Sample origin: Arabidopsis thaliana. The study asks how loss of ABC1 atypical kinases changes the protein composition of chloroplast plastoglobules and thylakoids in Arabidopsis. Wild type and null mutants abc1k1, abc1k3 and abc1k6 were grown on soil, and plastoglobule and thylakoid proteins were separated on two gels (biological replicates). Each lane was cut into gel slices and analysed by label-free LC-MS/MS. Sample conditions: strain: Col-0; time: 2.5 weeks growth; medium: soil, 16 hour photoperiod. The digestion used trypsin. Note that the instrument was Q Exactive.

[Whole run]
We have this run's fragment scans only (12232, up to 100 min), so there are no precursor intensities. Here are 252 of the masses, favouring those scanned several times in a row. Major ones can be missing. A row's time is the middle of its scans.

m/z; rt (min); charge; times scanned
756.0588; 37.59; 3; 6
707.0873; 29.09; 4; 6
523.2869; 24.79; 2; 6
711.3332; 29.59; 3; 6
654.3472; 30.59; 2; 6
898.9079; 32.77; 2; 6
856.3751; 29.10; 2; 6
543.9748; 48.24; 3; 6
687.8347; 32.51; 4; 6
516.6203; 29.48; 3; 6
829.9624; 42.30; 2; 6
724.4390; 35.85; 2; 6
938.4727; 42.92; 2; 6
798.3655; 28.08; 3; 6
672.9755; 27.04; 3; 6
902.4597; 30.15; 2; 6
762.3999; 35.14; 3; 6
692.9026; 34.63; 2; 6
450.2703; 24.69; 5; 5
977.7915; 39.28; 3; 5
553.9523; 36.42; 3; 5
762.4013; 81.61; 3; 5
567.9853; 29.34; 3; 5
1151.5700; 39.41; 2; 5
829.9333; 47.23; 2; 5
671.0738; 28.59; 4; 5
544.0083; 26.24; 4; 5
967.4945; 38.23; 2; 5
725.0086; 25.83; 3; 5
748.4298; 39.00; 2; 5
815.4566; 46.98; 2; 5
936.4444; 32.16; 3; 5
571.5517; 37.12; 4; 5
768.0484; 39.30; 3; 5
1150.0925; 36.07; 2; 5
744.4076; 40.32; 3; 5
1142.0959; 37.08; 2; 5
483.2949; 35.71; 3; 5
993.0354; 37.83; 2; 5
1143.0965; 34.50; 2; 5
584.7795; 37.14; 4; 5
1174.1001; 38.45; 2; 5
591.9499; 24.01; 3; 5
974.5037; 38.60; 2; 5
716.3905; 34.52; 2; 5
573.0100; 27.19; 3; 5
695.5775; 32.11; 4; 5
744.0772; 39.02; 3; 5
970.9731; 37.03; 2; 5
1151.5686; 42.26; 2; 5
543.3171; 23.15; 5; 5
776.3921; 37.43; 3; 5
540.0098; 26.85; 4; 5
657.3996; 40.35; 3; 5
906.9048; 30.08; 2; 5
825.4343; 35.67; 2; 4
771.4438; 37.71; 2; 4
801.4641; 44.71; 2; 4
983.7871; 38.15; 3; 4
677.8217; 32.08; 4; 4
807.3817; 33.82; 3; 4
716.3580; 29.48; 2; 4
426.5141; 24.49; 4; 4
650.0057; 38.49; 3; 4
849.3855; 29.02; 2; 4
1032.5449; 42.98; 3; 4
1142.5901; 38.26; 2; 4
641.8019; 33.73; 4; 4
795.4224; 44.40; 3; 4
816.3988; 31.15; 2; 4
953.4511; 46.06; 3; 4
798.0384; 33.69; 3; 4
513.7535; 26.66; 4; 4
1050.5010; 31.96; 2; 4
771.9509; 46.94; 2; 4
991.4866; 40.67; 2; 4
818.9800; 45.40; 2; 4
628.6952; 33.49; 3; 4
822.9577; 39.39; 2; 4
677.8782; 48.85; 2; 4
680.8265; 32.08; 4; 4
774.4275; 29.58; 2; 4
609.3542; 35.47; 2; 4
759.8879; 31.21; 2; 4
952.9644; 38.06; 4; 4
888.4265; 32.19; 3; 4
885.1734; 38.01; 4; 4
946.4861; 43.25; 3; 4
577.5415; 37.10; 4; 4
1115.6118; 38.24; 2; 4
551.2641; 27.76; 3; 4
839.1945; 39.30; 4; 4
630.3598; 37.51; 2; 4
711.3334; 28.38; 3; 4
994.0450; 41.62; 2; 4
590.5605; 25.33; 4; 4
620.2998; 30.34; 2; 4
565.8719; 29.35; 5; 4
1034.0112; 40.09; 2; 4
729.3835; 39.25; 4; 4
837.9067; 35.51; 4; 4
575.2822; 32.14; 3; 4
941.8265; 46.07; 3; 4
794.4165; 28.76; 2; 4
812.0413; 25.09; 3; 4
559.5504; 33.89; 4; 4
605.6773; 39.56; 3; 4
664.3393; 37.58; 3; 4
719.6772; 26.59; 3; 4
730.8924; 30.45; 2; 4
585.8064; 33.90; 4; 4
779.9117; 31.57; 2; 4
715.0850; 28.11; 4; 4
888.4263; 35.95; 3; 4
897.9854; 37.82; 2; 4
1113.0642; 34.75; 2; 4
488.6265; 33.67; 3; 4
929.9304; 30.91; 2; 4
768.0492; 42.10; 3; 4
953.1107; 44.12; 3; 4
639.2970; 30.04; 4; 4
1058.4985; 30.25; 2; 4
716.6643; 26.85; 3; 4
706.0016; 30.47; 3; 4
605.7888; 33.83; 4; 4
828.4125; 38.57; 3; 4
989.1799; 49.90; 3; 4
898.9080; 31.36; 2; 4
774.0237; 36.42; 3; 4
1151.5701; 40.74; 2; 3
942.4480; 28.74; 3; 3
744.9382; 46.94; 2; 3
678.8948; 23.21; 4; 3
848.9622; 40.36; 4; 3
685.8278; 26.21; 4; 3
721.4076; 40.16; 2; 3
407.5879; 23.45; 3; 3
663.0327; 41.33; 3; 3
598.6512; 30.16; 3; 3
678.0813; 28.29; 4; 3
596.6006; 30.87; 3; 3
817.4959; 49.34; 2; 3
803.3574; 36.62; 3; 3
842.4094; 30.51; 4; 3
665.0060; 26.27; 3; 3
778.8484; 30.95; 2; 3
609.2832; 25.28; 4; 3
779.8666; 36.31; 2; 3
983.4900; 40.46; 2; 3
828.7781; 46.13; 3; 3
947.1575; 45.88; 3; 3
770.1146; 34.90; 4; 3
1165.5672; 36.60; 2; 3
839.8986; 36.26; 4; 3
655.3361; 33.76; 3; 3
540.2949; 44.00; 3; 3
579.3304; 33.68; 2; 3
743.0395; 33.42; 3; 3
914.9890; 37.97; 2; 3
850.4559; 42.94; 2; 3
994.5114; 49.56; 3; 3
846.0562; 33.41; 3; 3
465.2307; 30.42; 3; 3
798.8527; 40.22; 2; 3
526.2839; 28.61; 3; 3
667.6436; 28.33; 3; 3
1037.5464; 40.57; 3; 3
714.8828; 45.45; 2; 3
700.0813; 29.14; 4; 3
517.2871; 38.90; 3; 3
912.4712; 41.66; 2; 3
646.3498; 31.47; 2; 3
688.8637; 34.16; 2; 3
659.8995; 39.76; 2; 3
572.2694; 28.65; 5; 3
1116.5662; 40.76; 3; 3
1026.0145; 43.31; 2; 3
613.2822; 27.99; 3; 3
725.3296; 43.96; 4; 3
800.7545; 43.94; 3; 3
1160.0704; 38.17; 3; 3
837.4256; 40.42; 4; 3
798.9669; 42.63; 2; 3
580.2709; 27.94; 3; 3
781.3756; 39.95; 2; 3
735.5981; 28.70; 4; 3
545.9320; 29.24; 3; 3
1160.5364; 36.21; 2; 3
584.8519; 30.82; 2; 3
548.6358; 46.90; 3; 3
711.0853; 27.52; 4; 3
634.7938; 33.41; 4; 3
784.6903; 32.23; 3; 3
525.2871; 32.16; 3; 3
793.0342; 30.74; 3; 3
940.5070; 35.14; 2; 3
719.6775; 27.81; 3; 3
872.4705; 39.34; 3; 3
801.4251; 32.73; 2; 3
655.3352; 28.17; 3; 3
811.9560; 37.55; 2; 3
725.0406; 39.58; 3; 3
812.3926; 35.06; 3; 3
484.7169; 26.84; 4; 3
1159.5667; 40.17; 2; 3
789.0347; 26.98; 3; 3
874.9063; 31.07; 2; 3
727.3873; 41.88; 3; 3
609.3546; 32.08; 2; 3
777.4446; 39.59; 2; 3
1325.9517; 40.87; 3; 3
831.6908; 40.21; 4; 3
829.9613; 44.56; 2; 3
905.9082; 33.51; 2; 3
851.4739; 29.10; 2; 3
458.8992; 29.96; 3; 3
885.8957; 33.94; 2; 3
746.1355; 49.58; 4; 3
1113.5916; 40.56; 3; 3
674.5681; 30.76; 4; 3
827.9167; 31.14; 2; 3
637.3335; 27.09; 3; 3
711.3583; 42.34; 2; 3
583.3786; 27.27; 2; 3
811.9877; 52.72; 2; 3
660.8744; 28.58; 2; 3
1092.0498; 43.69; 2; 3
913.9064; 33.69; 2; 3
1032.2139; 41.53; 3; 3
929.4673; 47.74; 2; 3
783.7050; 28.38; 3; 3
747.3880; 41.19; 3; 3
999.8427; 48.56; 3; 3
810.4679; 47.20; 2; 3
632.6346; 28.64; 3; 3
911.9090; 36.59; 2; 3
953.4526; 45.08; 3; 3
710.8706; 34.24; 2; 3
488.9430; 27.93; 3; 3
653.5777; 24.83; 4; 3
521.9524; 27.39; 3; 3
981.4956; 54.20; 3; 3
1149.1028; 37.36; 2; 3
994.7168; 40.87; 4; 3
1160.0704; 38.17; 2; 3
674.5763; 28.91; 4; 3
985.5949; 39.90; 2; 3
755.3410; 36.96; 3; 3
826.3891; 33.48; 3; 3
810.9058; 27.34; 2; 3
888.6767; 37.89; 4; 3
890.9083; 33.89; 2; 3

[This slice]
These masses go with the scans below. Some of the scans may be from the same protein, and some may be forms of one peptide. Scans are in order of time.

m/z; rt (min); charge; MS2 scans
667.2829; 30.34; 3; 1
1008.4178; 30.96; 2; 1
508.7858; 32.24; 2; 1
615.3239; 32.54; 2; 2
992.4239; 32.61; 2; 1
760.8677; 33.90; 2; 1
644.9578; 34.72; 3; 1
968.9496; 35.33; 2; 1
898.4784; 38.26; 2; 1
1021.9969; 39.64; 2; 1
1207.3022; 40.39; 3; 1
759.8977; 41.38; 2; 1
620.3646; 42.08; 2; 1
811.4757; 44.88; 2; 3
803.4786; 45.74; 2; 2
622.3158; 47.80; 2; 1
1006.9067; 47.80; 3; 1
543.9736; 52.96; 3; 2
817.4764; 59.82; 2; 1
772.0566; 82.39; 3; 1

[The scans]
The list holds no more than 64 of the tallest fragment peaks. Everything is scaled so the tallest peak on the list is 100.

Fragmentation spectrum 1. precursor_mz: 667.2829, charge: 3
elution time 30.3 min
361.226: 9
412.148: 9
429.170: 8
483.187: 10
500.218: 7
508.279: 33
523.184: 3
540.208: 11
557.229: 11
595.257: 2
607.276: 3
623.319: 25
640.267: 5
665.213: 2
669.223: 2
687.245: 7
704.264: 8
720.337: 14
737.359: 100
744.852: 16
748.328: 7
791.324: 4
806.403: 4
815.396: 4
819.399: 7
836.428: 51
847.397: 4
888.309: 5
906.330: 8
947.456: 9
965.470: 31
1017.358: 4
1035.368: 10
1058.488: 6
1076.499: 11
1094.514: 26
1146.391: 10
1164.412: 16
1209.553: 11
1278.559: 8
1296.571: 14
Rank 1: QDGQAGM(+15.99)SDEEVNDFVSR, very high
From: D-glycerate 3-kinase, chloroplastic (GLYK, Q944I4)
Explained peaks:
y3 361.226
y4 508.279
y5 623.319
y6 737.359
y7 836.428
y8 965.470
y9 1094.514
y10 1209.553
y11 1296.571
b4 429.170
b5 500.218
b6 557.229
b7 704.264
b9 906.330
b10 1035.368
b11 1164.412
y6-17 720.337
y7-17 819.399
y8-18 947.456
y9-18 1076.499
y11-18 1278.559
y11-17(2+) 640.267
b4-17 412.148
b5-17 483.187
b6-17 540.208
b7-17 687.245
b9-18 888.309
b10-18 1017.358
b11-18 1146.391

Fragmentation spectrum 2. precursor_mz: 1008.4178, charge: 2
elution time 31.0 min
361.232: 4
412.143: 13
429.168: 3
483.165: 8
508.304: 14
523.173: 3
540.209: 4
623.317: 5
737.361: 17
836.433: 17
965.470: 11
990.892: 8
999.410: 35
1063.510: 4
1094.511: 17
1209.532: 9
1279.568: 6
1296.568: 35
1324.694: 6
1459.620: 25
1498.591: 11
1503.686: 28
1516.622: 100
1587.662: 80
Relative to scan 1, the neutral mass is about 15.99 Da heavier. Recurring here: scan 1's b4, y5, y6, y7, y8, y9, y10 and y11.
Rank 1: QDGQAGM(+31.99)SDEEVNDFVSR, high
From: D-glycerate 3-kinase, chloroplastic (GLYK, Q944I4)
Explained peaks:
y5 623.317
y6 737.361
y7 836.433
y8 965.470
y9 1094.511
y10 1209.532
y11 1296.568
y12 1459.620
y13 1516.622
y14 1587.662
b4 429.168
y11-17 1279.568
y13-18 1498.591
b4-17 412.143
b6-17 540.209
prec-18(2+) 999.410

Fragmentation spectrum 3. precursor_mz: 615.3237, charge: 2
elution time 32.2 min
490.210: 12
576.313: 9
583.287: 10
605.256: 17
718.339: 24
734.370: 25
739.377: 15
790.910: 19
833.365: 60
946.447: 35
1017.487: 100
Rank 1: VLAIDIDE(+57.02)ER, very low; alternatively VLAIDIDEE(+57.02)R, very low; alternatively VLAIDID(+57.02)EER, very low
Too few site-determining ions to place the modification firmly.
From: D-glycerate 3-kinase, chloroplastic (GLYK, Q944I4), if the peptide is right
Explained peaks, assuming the first:
y4 605.256
y5 718.339
y6 833.365
y7 946.447
y8 1017.487

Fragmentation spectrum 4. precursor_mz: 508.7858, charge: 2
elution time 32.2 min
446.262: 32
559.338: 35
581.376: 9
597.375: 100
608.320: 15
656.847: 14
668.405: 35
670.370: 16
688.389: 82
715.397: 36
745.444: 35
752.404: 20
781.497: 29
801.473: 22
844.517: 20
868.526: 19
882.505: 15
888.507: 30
Rank 1: GASLELLEGK, very high
From: Phosphoglycerate kinase 1, chloroplastic (PGK1, Q9LD57) (or a close relative)
Explained peaks:
y4 446.262
y6 688.389
y7 801.473
y8 888.507

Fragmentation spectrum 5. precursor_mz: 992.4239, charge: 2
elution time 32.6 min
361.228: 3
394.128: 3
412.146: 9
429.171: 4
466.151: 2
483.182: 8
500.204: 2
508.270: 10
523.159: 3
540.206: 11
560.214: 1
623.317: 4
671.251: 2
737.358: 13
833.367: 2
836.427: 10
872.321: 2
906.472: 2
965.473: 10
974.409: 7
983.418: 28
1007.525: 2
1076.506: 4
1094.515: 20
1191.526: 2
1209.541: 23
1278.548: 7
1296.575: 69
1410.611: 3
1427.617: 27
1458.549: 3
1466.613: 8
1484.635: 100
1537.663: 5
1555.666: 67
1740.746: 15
Against scan 1, this peptide measures about 15.99 Da lighter. Shared peaks include that scan's b4, y5, y6, y7, y8, y9, y10 and y11.
Rank 1: QDGQAGMSDEEVNDFVSR, very high
From: D-glycerate 3-kinase, chloroplastic (GLYK, Q944I4)
Explained peaks:
y5 623.317
y6 737.358
y7 836.427
y8 965.473
y9 1094.515
y10 1209.541
y11 1296.575
y12 1427.617
y13 1484.635
y14 1555.666
y16 1740.746
b4 429.171
b5 500.204
y9-18 1076.506
y10-18 1191.526
y11-18 1278.548
y13-18 1466.613
y14-18 1537.663
y15-18(2+) 833.367
b4-17 412.146
b5-17 483.182
b6-17 540.206
b7-17 671.251
b9-18 872.321
b14-18 1458.549
prec-18(2+) 983.418

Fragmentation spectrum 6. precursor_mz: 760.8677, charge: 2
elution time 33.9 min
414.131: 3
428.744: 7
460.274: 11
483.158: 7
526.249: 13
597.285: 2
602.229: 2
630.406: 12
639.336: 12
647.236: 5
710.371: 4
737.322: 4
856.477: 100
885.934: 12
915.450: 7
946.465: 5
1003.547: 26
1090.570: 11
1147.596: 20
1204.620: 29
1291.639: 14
Rank 1: DNSGGSFPEGIEIAK, very high
From: Carboxyl-terminal-processing peptidase 2, chloroplastic (CTPA2, O23614)
Explained peaks:
y4 460.274
y8 856.477
y8(2+) 428.744
y9 1003.547
y10 1090.570
y11 1147.596
y12 1204.620
y13 1291.639
b5-17 414.131
b7-18 647.236
PEGIE internal 526.249
PEGIEI internal 639.336

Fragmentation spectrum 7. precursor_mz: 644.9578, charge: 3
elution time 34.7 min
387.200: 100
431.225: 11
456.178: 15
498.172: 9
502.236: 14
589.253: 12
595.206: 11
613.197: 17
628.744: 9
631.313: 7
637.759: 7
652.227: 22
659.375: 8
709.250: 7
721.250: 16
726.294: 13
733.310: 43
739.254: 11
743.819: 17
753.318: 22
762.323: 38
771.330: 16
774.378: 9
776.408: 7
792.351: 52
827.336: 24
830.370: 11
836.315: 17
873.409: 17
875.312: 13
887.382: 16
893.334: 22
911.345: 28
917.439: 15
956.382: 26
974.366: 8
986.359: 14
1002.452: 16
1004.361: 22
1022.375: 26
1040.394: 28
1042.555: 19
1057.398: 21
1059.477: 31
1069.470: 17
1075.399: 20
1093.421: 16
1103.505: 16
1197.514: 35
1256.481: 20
Rank 1: AYLPTLYAEGPSGSDPDR with an aluminium ion in place of three protons (+23.958 Da); the site is not settled, low
From: D-glycerate 3-kinase, chloroplastic (GLYK, Q944I4), if the peptide is right
Explained peaks:
y3 387.200
y5 589.253
y7 733.310
y8 830.370
y9 887.382
y10 1040.394
y12(2+) 637.759
b6 659.375
b10 1103.505
y10-18 1022.375
y11-18 1093.421
y12-18 1256.481
y12-18(2+) 628.744

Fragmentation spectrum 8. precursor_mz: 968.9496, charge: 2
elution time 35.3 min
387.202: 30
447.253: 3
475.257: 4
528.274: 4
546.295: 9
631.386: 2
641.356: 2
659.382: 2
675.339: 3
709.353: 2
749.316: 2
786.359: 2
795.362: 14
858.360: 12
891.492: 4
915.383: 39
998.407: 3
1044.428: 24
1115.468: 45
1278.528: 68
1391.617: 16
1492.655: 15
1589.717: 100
Rank 1: AYLPTLYAEGPS(+27.99)GSDPDR, low; alternatively AYLPTLYAEGPSGS(+27.99)DPDR, low
Too few site-determining ions to place the modification firmly.
From: D-glycerate 3-kinase, chloroplastic (GLYK, Q944I4)
Explained peaks, assuming the first:
y3 387.202
y8 858.360
y9 915.383
y10 1044.428
y11 1115.468
y12 1278.528
y13 1391.617
y14 1492.655
y15 1589.717
y15(2+) 795.362
b5 546.295
b6 659.382
y15-18(2+) 786.359
a6 631.386
YLPT internal 475.257
PTLYAE internal 675.339

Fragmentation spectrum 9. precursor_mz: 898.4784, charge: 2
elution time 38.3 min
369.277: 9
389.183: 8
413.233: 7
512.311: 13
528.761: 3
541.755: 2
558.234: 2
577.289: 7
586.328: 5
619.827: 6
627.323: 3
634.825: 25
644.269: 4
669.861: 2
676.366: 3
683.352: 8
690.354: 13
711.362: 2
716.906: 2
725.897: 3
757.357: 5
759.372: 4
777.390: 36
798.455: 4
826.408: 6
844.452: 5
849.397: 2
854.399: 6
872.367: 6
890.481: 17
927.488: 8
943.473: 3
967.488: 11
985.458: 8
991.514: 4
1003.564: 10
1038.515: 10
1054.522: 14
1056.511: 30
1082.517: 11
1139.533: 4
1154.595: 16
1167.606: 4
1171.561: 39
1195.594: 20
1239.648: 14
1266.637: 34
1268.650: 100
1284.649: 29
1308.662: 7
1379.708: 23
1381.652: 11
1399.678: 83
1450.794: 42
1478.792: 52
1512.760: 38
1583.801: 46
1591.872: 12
Rank 1: VLAIDIDEERNPILAN(+0.98), very high
From: D-glycerate 3-kinase, chloroplastic (GLYK, Q944I4)
Explained peaks:
y7 798.455
y8 927.488
y9 1056.511
y9(2+) 528.761
y10 1171.561
y11 1284.649
y12 1399.678
y13 1512.760
y14 1583.801
b5 512.311
b10 1154.595
b11 1268.650
b11(2+) 634.825
b12(2+) 683.352
b13 1478.792
b14 1591.872
y9-18 1038.515
y10-18(2+) 577.289
y11-18 1266.637
y12-18 1381.652
a13 1450.794

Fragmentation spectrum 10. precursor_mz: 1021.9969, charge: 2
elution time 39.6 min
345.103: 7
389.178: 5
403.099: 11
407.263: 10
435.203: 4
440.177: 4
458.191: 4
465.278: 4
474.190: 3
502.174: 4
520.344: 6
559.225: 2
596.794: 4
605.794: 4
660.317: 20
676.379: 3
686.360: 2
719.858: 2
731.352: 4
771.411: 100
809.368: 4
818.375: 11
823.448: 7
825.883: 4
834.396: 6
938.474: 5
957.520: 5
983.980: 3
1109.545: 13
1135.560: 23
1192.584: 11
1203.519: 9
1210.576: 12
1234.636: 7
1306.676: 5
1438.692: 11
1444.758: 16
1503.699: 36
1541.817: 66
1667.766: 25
Rank 1: DGDDVPPLVIGFSAPQGC(+71.04)GK, very low
From: D-glycerate 3-kinase, chloroplastic (GLYK, Q944I4), if the peptide is right
Explained peaks:
y4 435.203
y6 660.317
y7 731.352
y11 1135.560
y12 1234.636
y14 1444.758
y15 1541.817
y15(2+) 771.411
b5 502.174
b8 809.368
VPPL internal 407.263

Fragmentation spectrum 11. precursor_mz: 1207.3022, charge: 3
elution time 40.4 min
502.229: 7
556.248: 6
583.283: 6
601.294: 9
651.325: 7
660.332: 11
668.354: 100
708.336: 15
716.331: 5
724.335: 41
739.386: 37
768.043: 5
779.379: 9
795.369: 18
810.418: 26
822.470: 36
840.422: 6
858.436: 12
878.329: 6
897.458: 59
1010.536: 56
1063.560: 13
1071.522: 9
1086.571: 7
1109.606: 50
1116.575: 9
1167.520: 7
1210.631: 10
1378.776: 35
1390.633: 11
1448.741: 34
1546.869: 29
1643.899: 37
Rank 1: SGTQGAVTGVGLSIGYPTASDGPPAGLVVISAAPGGPANR, high
From: Carboxyl-terminal-processing peptidase 2, chloroplastic (CTPA2, O23614)
Explained peaks:
y7 668.354
y8 739.386
y9 810.418
y10 897.458
y11 1010.536
y12 1109.606
y15 1378.776
y17 1546.869
y18 1643.899
y18(2+) 822.470
y24(2+) 1086.571
b6 502.229
b7 601.294
b10 858.436
b16 1448.741
y7-17 651.325
b7-18 583.283
b10-18 840.422
b14-18 1210.631

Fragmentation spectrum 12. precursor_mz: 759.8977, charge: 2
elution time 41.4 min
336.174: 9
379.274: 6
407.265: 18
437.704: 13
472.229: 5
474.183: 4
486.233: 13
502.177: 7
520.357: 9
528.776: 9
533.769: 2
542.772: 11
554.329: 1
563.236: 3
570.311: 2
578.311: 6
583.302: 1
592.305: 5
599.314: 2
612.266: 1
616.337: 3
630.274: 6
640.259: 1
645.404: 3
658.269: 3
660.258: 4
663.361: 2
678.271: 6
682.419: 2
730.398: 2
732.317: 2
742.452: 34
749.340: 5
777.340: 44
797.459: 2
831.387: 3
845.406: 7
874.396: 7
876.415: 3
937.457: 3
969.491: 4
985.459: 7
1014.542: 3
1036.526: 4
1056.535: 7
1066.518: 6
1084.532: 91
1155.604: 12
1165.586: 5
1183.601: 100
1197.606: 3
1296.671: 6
Rank 1: FKDGDDVPPLVIGF, very high
From: D-glycerate 3-kinase, chloroplastic (GLYK, Q944I4)
Explained peaks:
y6 645.404
y7 742.452
b5 563.236
b6 678.271
b7 777.340
b8 874.396
b8(2+) 437.704
b9(2+) 486.233
b10 1084.532
b10(2+) 542.772
b11 1183.601
b11(2+) 592.305
b12 1296.671
b6-18 660.258
b10-18 1066.518
b10-18(2+) 533.769
b11-18 1165.586
b11-18(2+) 583.302
a10 1056.535
a11 1155.604
VPPL internal 407.265

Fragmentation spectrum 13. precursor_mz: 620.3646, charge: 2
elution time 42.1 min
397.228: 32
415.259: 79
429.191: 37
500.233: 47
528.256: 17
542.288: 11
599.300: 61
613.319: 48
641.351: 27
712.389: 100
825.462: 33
Rank 1: VIALDEAIPVTV, high
From: Phosphoglycerate kinase 1, chloroplastic (PGK1, Q9LD57)
Explained peaks:
y4 415.259
b6 641.351
b7 712.389
b8 825.462

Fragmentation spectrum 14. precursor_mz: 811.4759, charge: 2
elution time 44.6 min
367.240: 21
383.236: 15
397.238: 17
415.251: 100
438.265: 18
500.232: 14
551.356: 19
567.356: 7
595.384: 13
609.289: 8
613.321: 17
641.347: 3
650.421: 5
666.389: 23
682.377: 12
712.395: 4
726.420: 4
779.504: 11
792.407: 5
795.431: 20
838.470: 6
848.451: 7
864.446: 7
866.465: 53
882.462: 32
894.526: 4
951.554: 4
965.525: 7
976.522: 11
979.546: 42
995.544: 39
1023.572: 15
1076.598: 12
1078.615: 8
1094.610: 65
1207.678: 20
Rank 1: VLP(+15.99)GVIALDEAIPVTV, very low
From: Phosphoglycerate kinase 1, chloroplastic (PGK1, Q9LD57), if the peptide is right
Explained peaks:
y4 415.251
b4 383.236
b6 595.384
b8 779.504
b9 894.526
b10 1023.572
b11 1094.610
b12 1207.678
y4-18 397.238
b11-18 1076.598

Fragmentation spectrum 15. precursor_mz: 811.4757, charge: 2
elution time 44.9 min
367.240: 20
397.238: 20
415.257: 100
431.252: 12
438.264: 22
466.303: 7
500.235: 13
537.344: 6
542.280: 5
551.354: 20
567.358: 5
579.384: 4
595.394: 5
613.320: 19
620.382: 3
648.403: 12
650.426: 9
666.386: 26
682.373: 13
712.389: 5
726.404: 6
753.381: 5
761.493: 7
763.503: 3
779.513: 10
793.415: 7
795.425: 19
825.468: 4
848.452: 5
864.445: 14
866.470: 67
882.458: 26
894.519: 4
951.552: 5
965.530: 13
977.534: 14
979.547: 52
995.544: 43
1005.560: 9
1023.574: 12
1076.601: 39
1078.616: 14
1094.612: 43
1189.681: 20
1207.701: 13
Rank 1: no peptide assigned

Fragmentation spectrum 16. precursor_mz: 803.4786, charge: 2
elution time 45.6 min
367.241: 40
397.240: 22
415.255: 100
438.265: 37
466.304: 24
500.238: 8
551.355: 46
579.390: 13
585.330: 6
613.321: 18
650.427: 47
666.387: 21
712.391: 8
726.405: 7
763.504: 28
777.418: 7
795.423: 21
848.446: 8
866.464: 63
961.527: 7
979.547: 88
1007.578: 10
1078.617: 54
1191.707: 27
Compared with scan 13, the neutral mass is about 366.23 Da heavier. Shared peaks include that scan's y4. Moved by the same mass: scan 13's b6 to 1007.578 (b10 here), b7 to 1078.617 (b11 here), b8 to 1191.707 (b12 here).
Rank 1: VLPGVIALDEAIPVTV, very high
From: Phosphoglycerate kinase 1, chloroplastic (PGK1, Q9LD57)
Explained peaks:
y4 415.255
b4 367.241
b5 466.304
b6 579.390
b7 650.427
b8 763.504
b10 1007.578
b11 1078.617
b12 1191.707
y4-18 397.240
PGVIAL internal 551.355

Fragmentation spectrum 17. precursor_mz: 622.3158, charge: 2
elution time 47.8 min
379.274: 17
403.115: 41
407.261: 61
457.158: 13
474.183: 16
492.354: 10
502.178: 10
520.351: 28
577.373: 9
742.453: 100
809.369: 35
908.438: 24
Compared with scan 12, this peptide measures about 275.16 Da lighter. Shared peaks include that scan's y7. Shifted by that mass: that scan's b6 to 403.115 (b4 here), b7 to 502.178 (b5 here), b10 to 809.369 (b8 here), b11 to 908.438 (b9 here).
Rank 1: DGDDVPPLVIGF, high
From: D-glycerate 3-kinase, chloroplastic (GLYK, Q944I4)
Explained peaks:
y7 742.453
b4 403.115
b5 502.178
b8 809.369
b9 908.438
a5 474.183
PPLVI internal 520.351
PPLVIG internal 577.373

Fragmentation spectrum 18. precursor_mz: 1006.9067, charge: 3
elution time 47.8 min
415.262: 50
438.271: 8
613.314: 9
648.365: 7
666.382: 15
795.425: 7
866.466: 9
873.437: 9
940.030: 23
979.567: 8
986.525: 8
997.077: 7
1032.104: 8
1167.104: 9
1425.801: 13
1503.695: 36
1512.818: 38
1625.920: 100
Rank 1: ISTGGGASLELLEGKVLPGVIALDEAIPVTV, low
From: Phosphoglycerate kinase 1, chloroplastic (PGK1, Q9LD57), if the peptide is right
Explained peaks:
y4 415.262
b10 873.437
b11 986.525
b16 1512.818
b17 1625.920
b20(2+) 940.030
b22(2+) 1032.104
PGVIA internal 438.271

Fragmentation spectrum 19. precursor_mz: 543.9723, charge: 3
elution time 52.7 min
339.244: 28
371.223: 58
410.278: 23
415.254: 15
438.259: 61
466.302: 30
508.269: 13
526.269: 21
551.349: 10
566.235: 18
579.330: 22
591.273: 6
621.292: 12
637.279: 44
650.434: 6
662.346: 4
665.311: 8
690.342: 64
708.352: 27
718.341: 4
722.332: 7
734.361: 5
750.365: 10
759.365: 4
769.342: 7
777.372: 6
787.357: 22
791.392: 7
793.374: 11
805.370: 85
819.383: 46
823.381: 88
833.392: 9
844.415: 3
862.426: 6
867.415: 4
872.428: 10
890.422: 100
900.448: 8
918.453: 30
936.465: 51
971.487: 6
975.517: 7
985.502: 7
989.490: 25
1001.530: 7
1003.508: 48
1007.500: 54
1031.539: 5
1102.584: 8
Rank 1: VLPGVIALDEAIPVTV, carrying an aluminium ion in place of three protons (+23.958 Da) at an undetermined site, low
From: Phosphoglycerate kinase 1, chloroplastic (PGK1, Q9LD57), if the peptide is right
Explained peaks:
y4 415.254
y8 867.415
b5 466.302
b7 650.434
b10 1031.539
b11 1102.584

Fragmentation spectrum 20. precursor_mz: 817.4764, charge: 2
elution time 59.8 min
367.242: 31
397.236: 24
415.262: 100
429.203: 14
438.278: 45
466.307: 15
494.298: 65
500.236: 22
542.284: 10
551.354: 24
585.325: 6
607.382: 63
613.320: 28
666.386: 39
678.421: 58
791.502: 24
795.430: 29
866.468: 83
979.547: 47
Rank 1: (+27.99)-VLPGVIALDEAIPVTV, low
From: Phosphoglycerate kinase 1, chloroplastic (PGK1, Q9LD57), if the peptide is right
Explained peaks:
b5 494.298
b6 607.382
b7 678.421
b8 791.502
a5 466.307
PGVIAL internal 551.354

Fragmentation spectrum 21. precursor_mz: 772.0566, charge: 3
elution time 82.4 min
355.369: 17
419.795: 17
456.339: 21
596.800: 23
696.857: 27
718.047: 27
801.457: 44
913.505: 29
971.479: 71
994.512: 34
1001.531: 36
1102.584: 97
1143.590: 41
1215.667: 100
Rank 1: SATISVDDFYLTAEGQAELRK, high
From: D-glycerate 3-kinase, chloroplastic (GLYK, Q944I4)
Explained peaks:
y7 801.457
y9 1001.531
y10 1102.584
y11 1215.667
y17(2+) 971.479

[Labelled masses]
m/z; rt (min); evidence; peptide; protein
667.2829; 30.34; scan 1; QDGQAGM(+15.99)SDEEVNDFVSR; GLYK
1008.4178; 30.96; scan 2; QDGQAGM(+31.99)SDEEVNDFVSR; GLYK
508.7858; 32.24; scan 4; GASLELLEGK; PGK1 (or a close relative)
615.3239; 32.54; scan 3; VLAIDIDE(+57.02)ER (only a guess); GLYK, if the peptide is right
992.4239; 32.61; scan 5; QDGQAGMSDEEVNDFVSR; GLYK
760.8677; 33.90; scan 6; DNSGGSFPEGIEIAK; CTPA2
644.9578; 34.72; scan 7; AYLPTLYAEGPSGSDPDR plus an aluminium ion in place of three protons (+23.958 Da), site not determined (only a guess); GLYK, if the peptide is right
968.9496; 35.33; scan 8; AYLPTLYAEGPS(+27.99)GSDPDR (site uncertain); GLYK
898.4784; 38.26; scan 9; VLAIDIDEERNPILAN(+0.98); GLYK
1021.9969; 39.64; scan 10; DGDDVPPLVIGFSAPQGC(+71.04)GK (only a guess); GLYK, if the peptide is right
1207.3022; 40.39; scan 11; SGTQGAVTGVGLSIGYPTASDGPPAGLVVISAAPGGPANR; CTPA2
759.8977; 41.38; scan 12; FKDGDDVPPLVIGF; GLYK
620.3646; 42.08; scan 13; VIALDEAIPVTV; PGK1
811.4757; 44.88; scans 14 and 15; VLP(+15.99)GVIALDEAIPVTV (only a guess); PGK1, if the peptide is right
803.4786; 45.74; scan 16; VLPGVIALDEAIPVTV; PGK1
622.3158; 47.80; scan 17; DGDDVPPLVIGF; GLYK
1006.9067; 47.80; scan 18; ISTGGGASLELLEGKVLPGVIALDEAIPVTV (uncertain); PGK1, if the peptide is right
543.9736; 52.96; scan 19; VLPGVIALDEAIPVTV and an aluminium ion in place of three protons (+23.958 Da), position not fixed by the fragments (only a guess); PGK1, if the peptide is right
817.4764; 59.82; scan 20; (+27.99)-VLPGVIALDEAIPVTV (only a guess); PGK1, if the peptide is right
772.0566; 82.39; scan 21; SATISVDDFYLTAEGQAELRK; GLYK

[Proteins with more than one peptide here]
- Scans 1, 2, 5, 8, 9, 12, 17 and 21: 6 peptides of D-glycerate 3-kinase, chloroplastic (GLYK, Q944I4). These scans cover residues 200-213, 239-259, 399-416 and 423-456 of its 456 residues. Scans 3, 7 and 10 may belong here too.
- Scans 4, 13 and 16: 3 peptides of Phosphoglycerate kinase 1, chloroplastic (PGK1, Q9LD57). These scans cover residues 456-481 of its 481 residues. 1 of the peptides could also come from a close relative. Scans 14, 18, 19 and 20 may belong here too.
- Scans 6 and 11: 2 peptides of Carboxyl-terminal-processing peptidase 2, chloroplastic (CTPA2, O23614). These scans cover residues 203-242 and 358-372 of its 515 residues.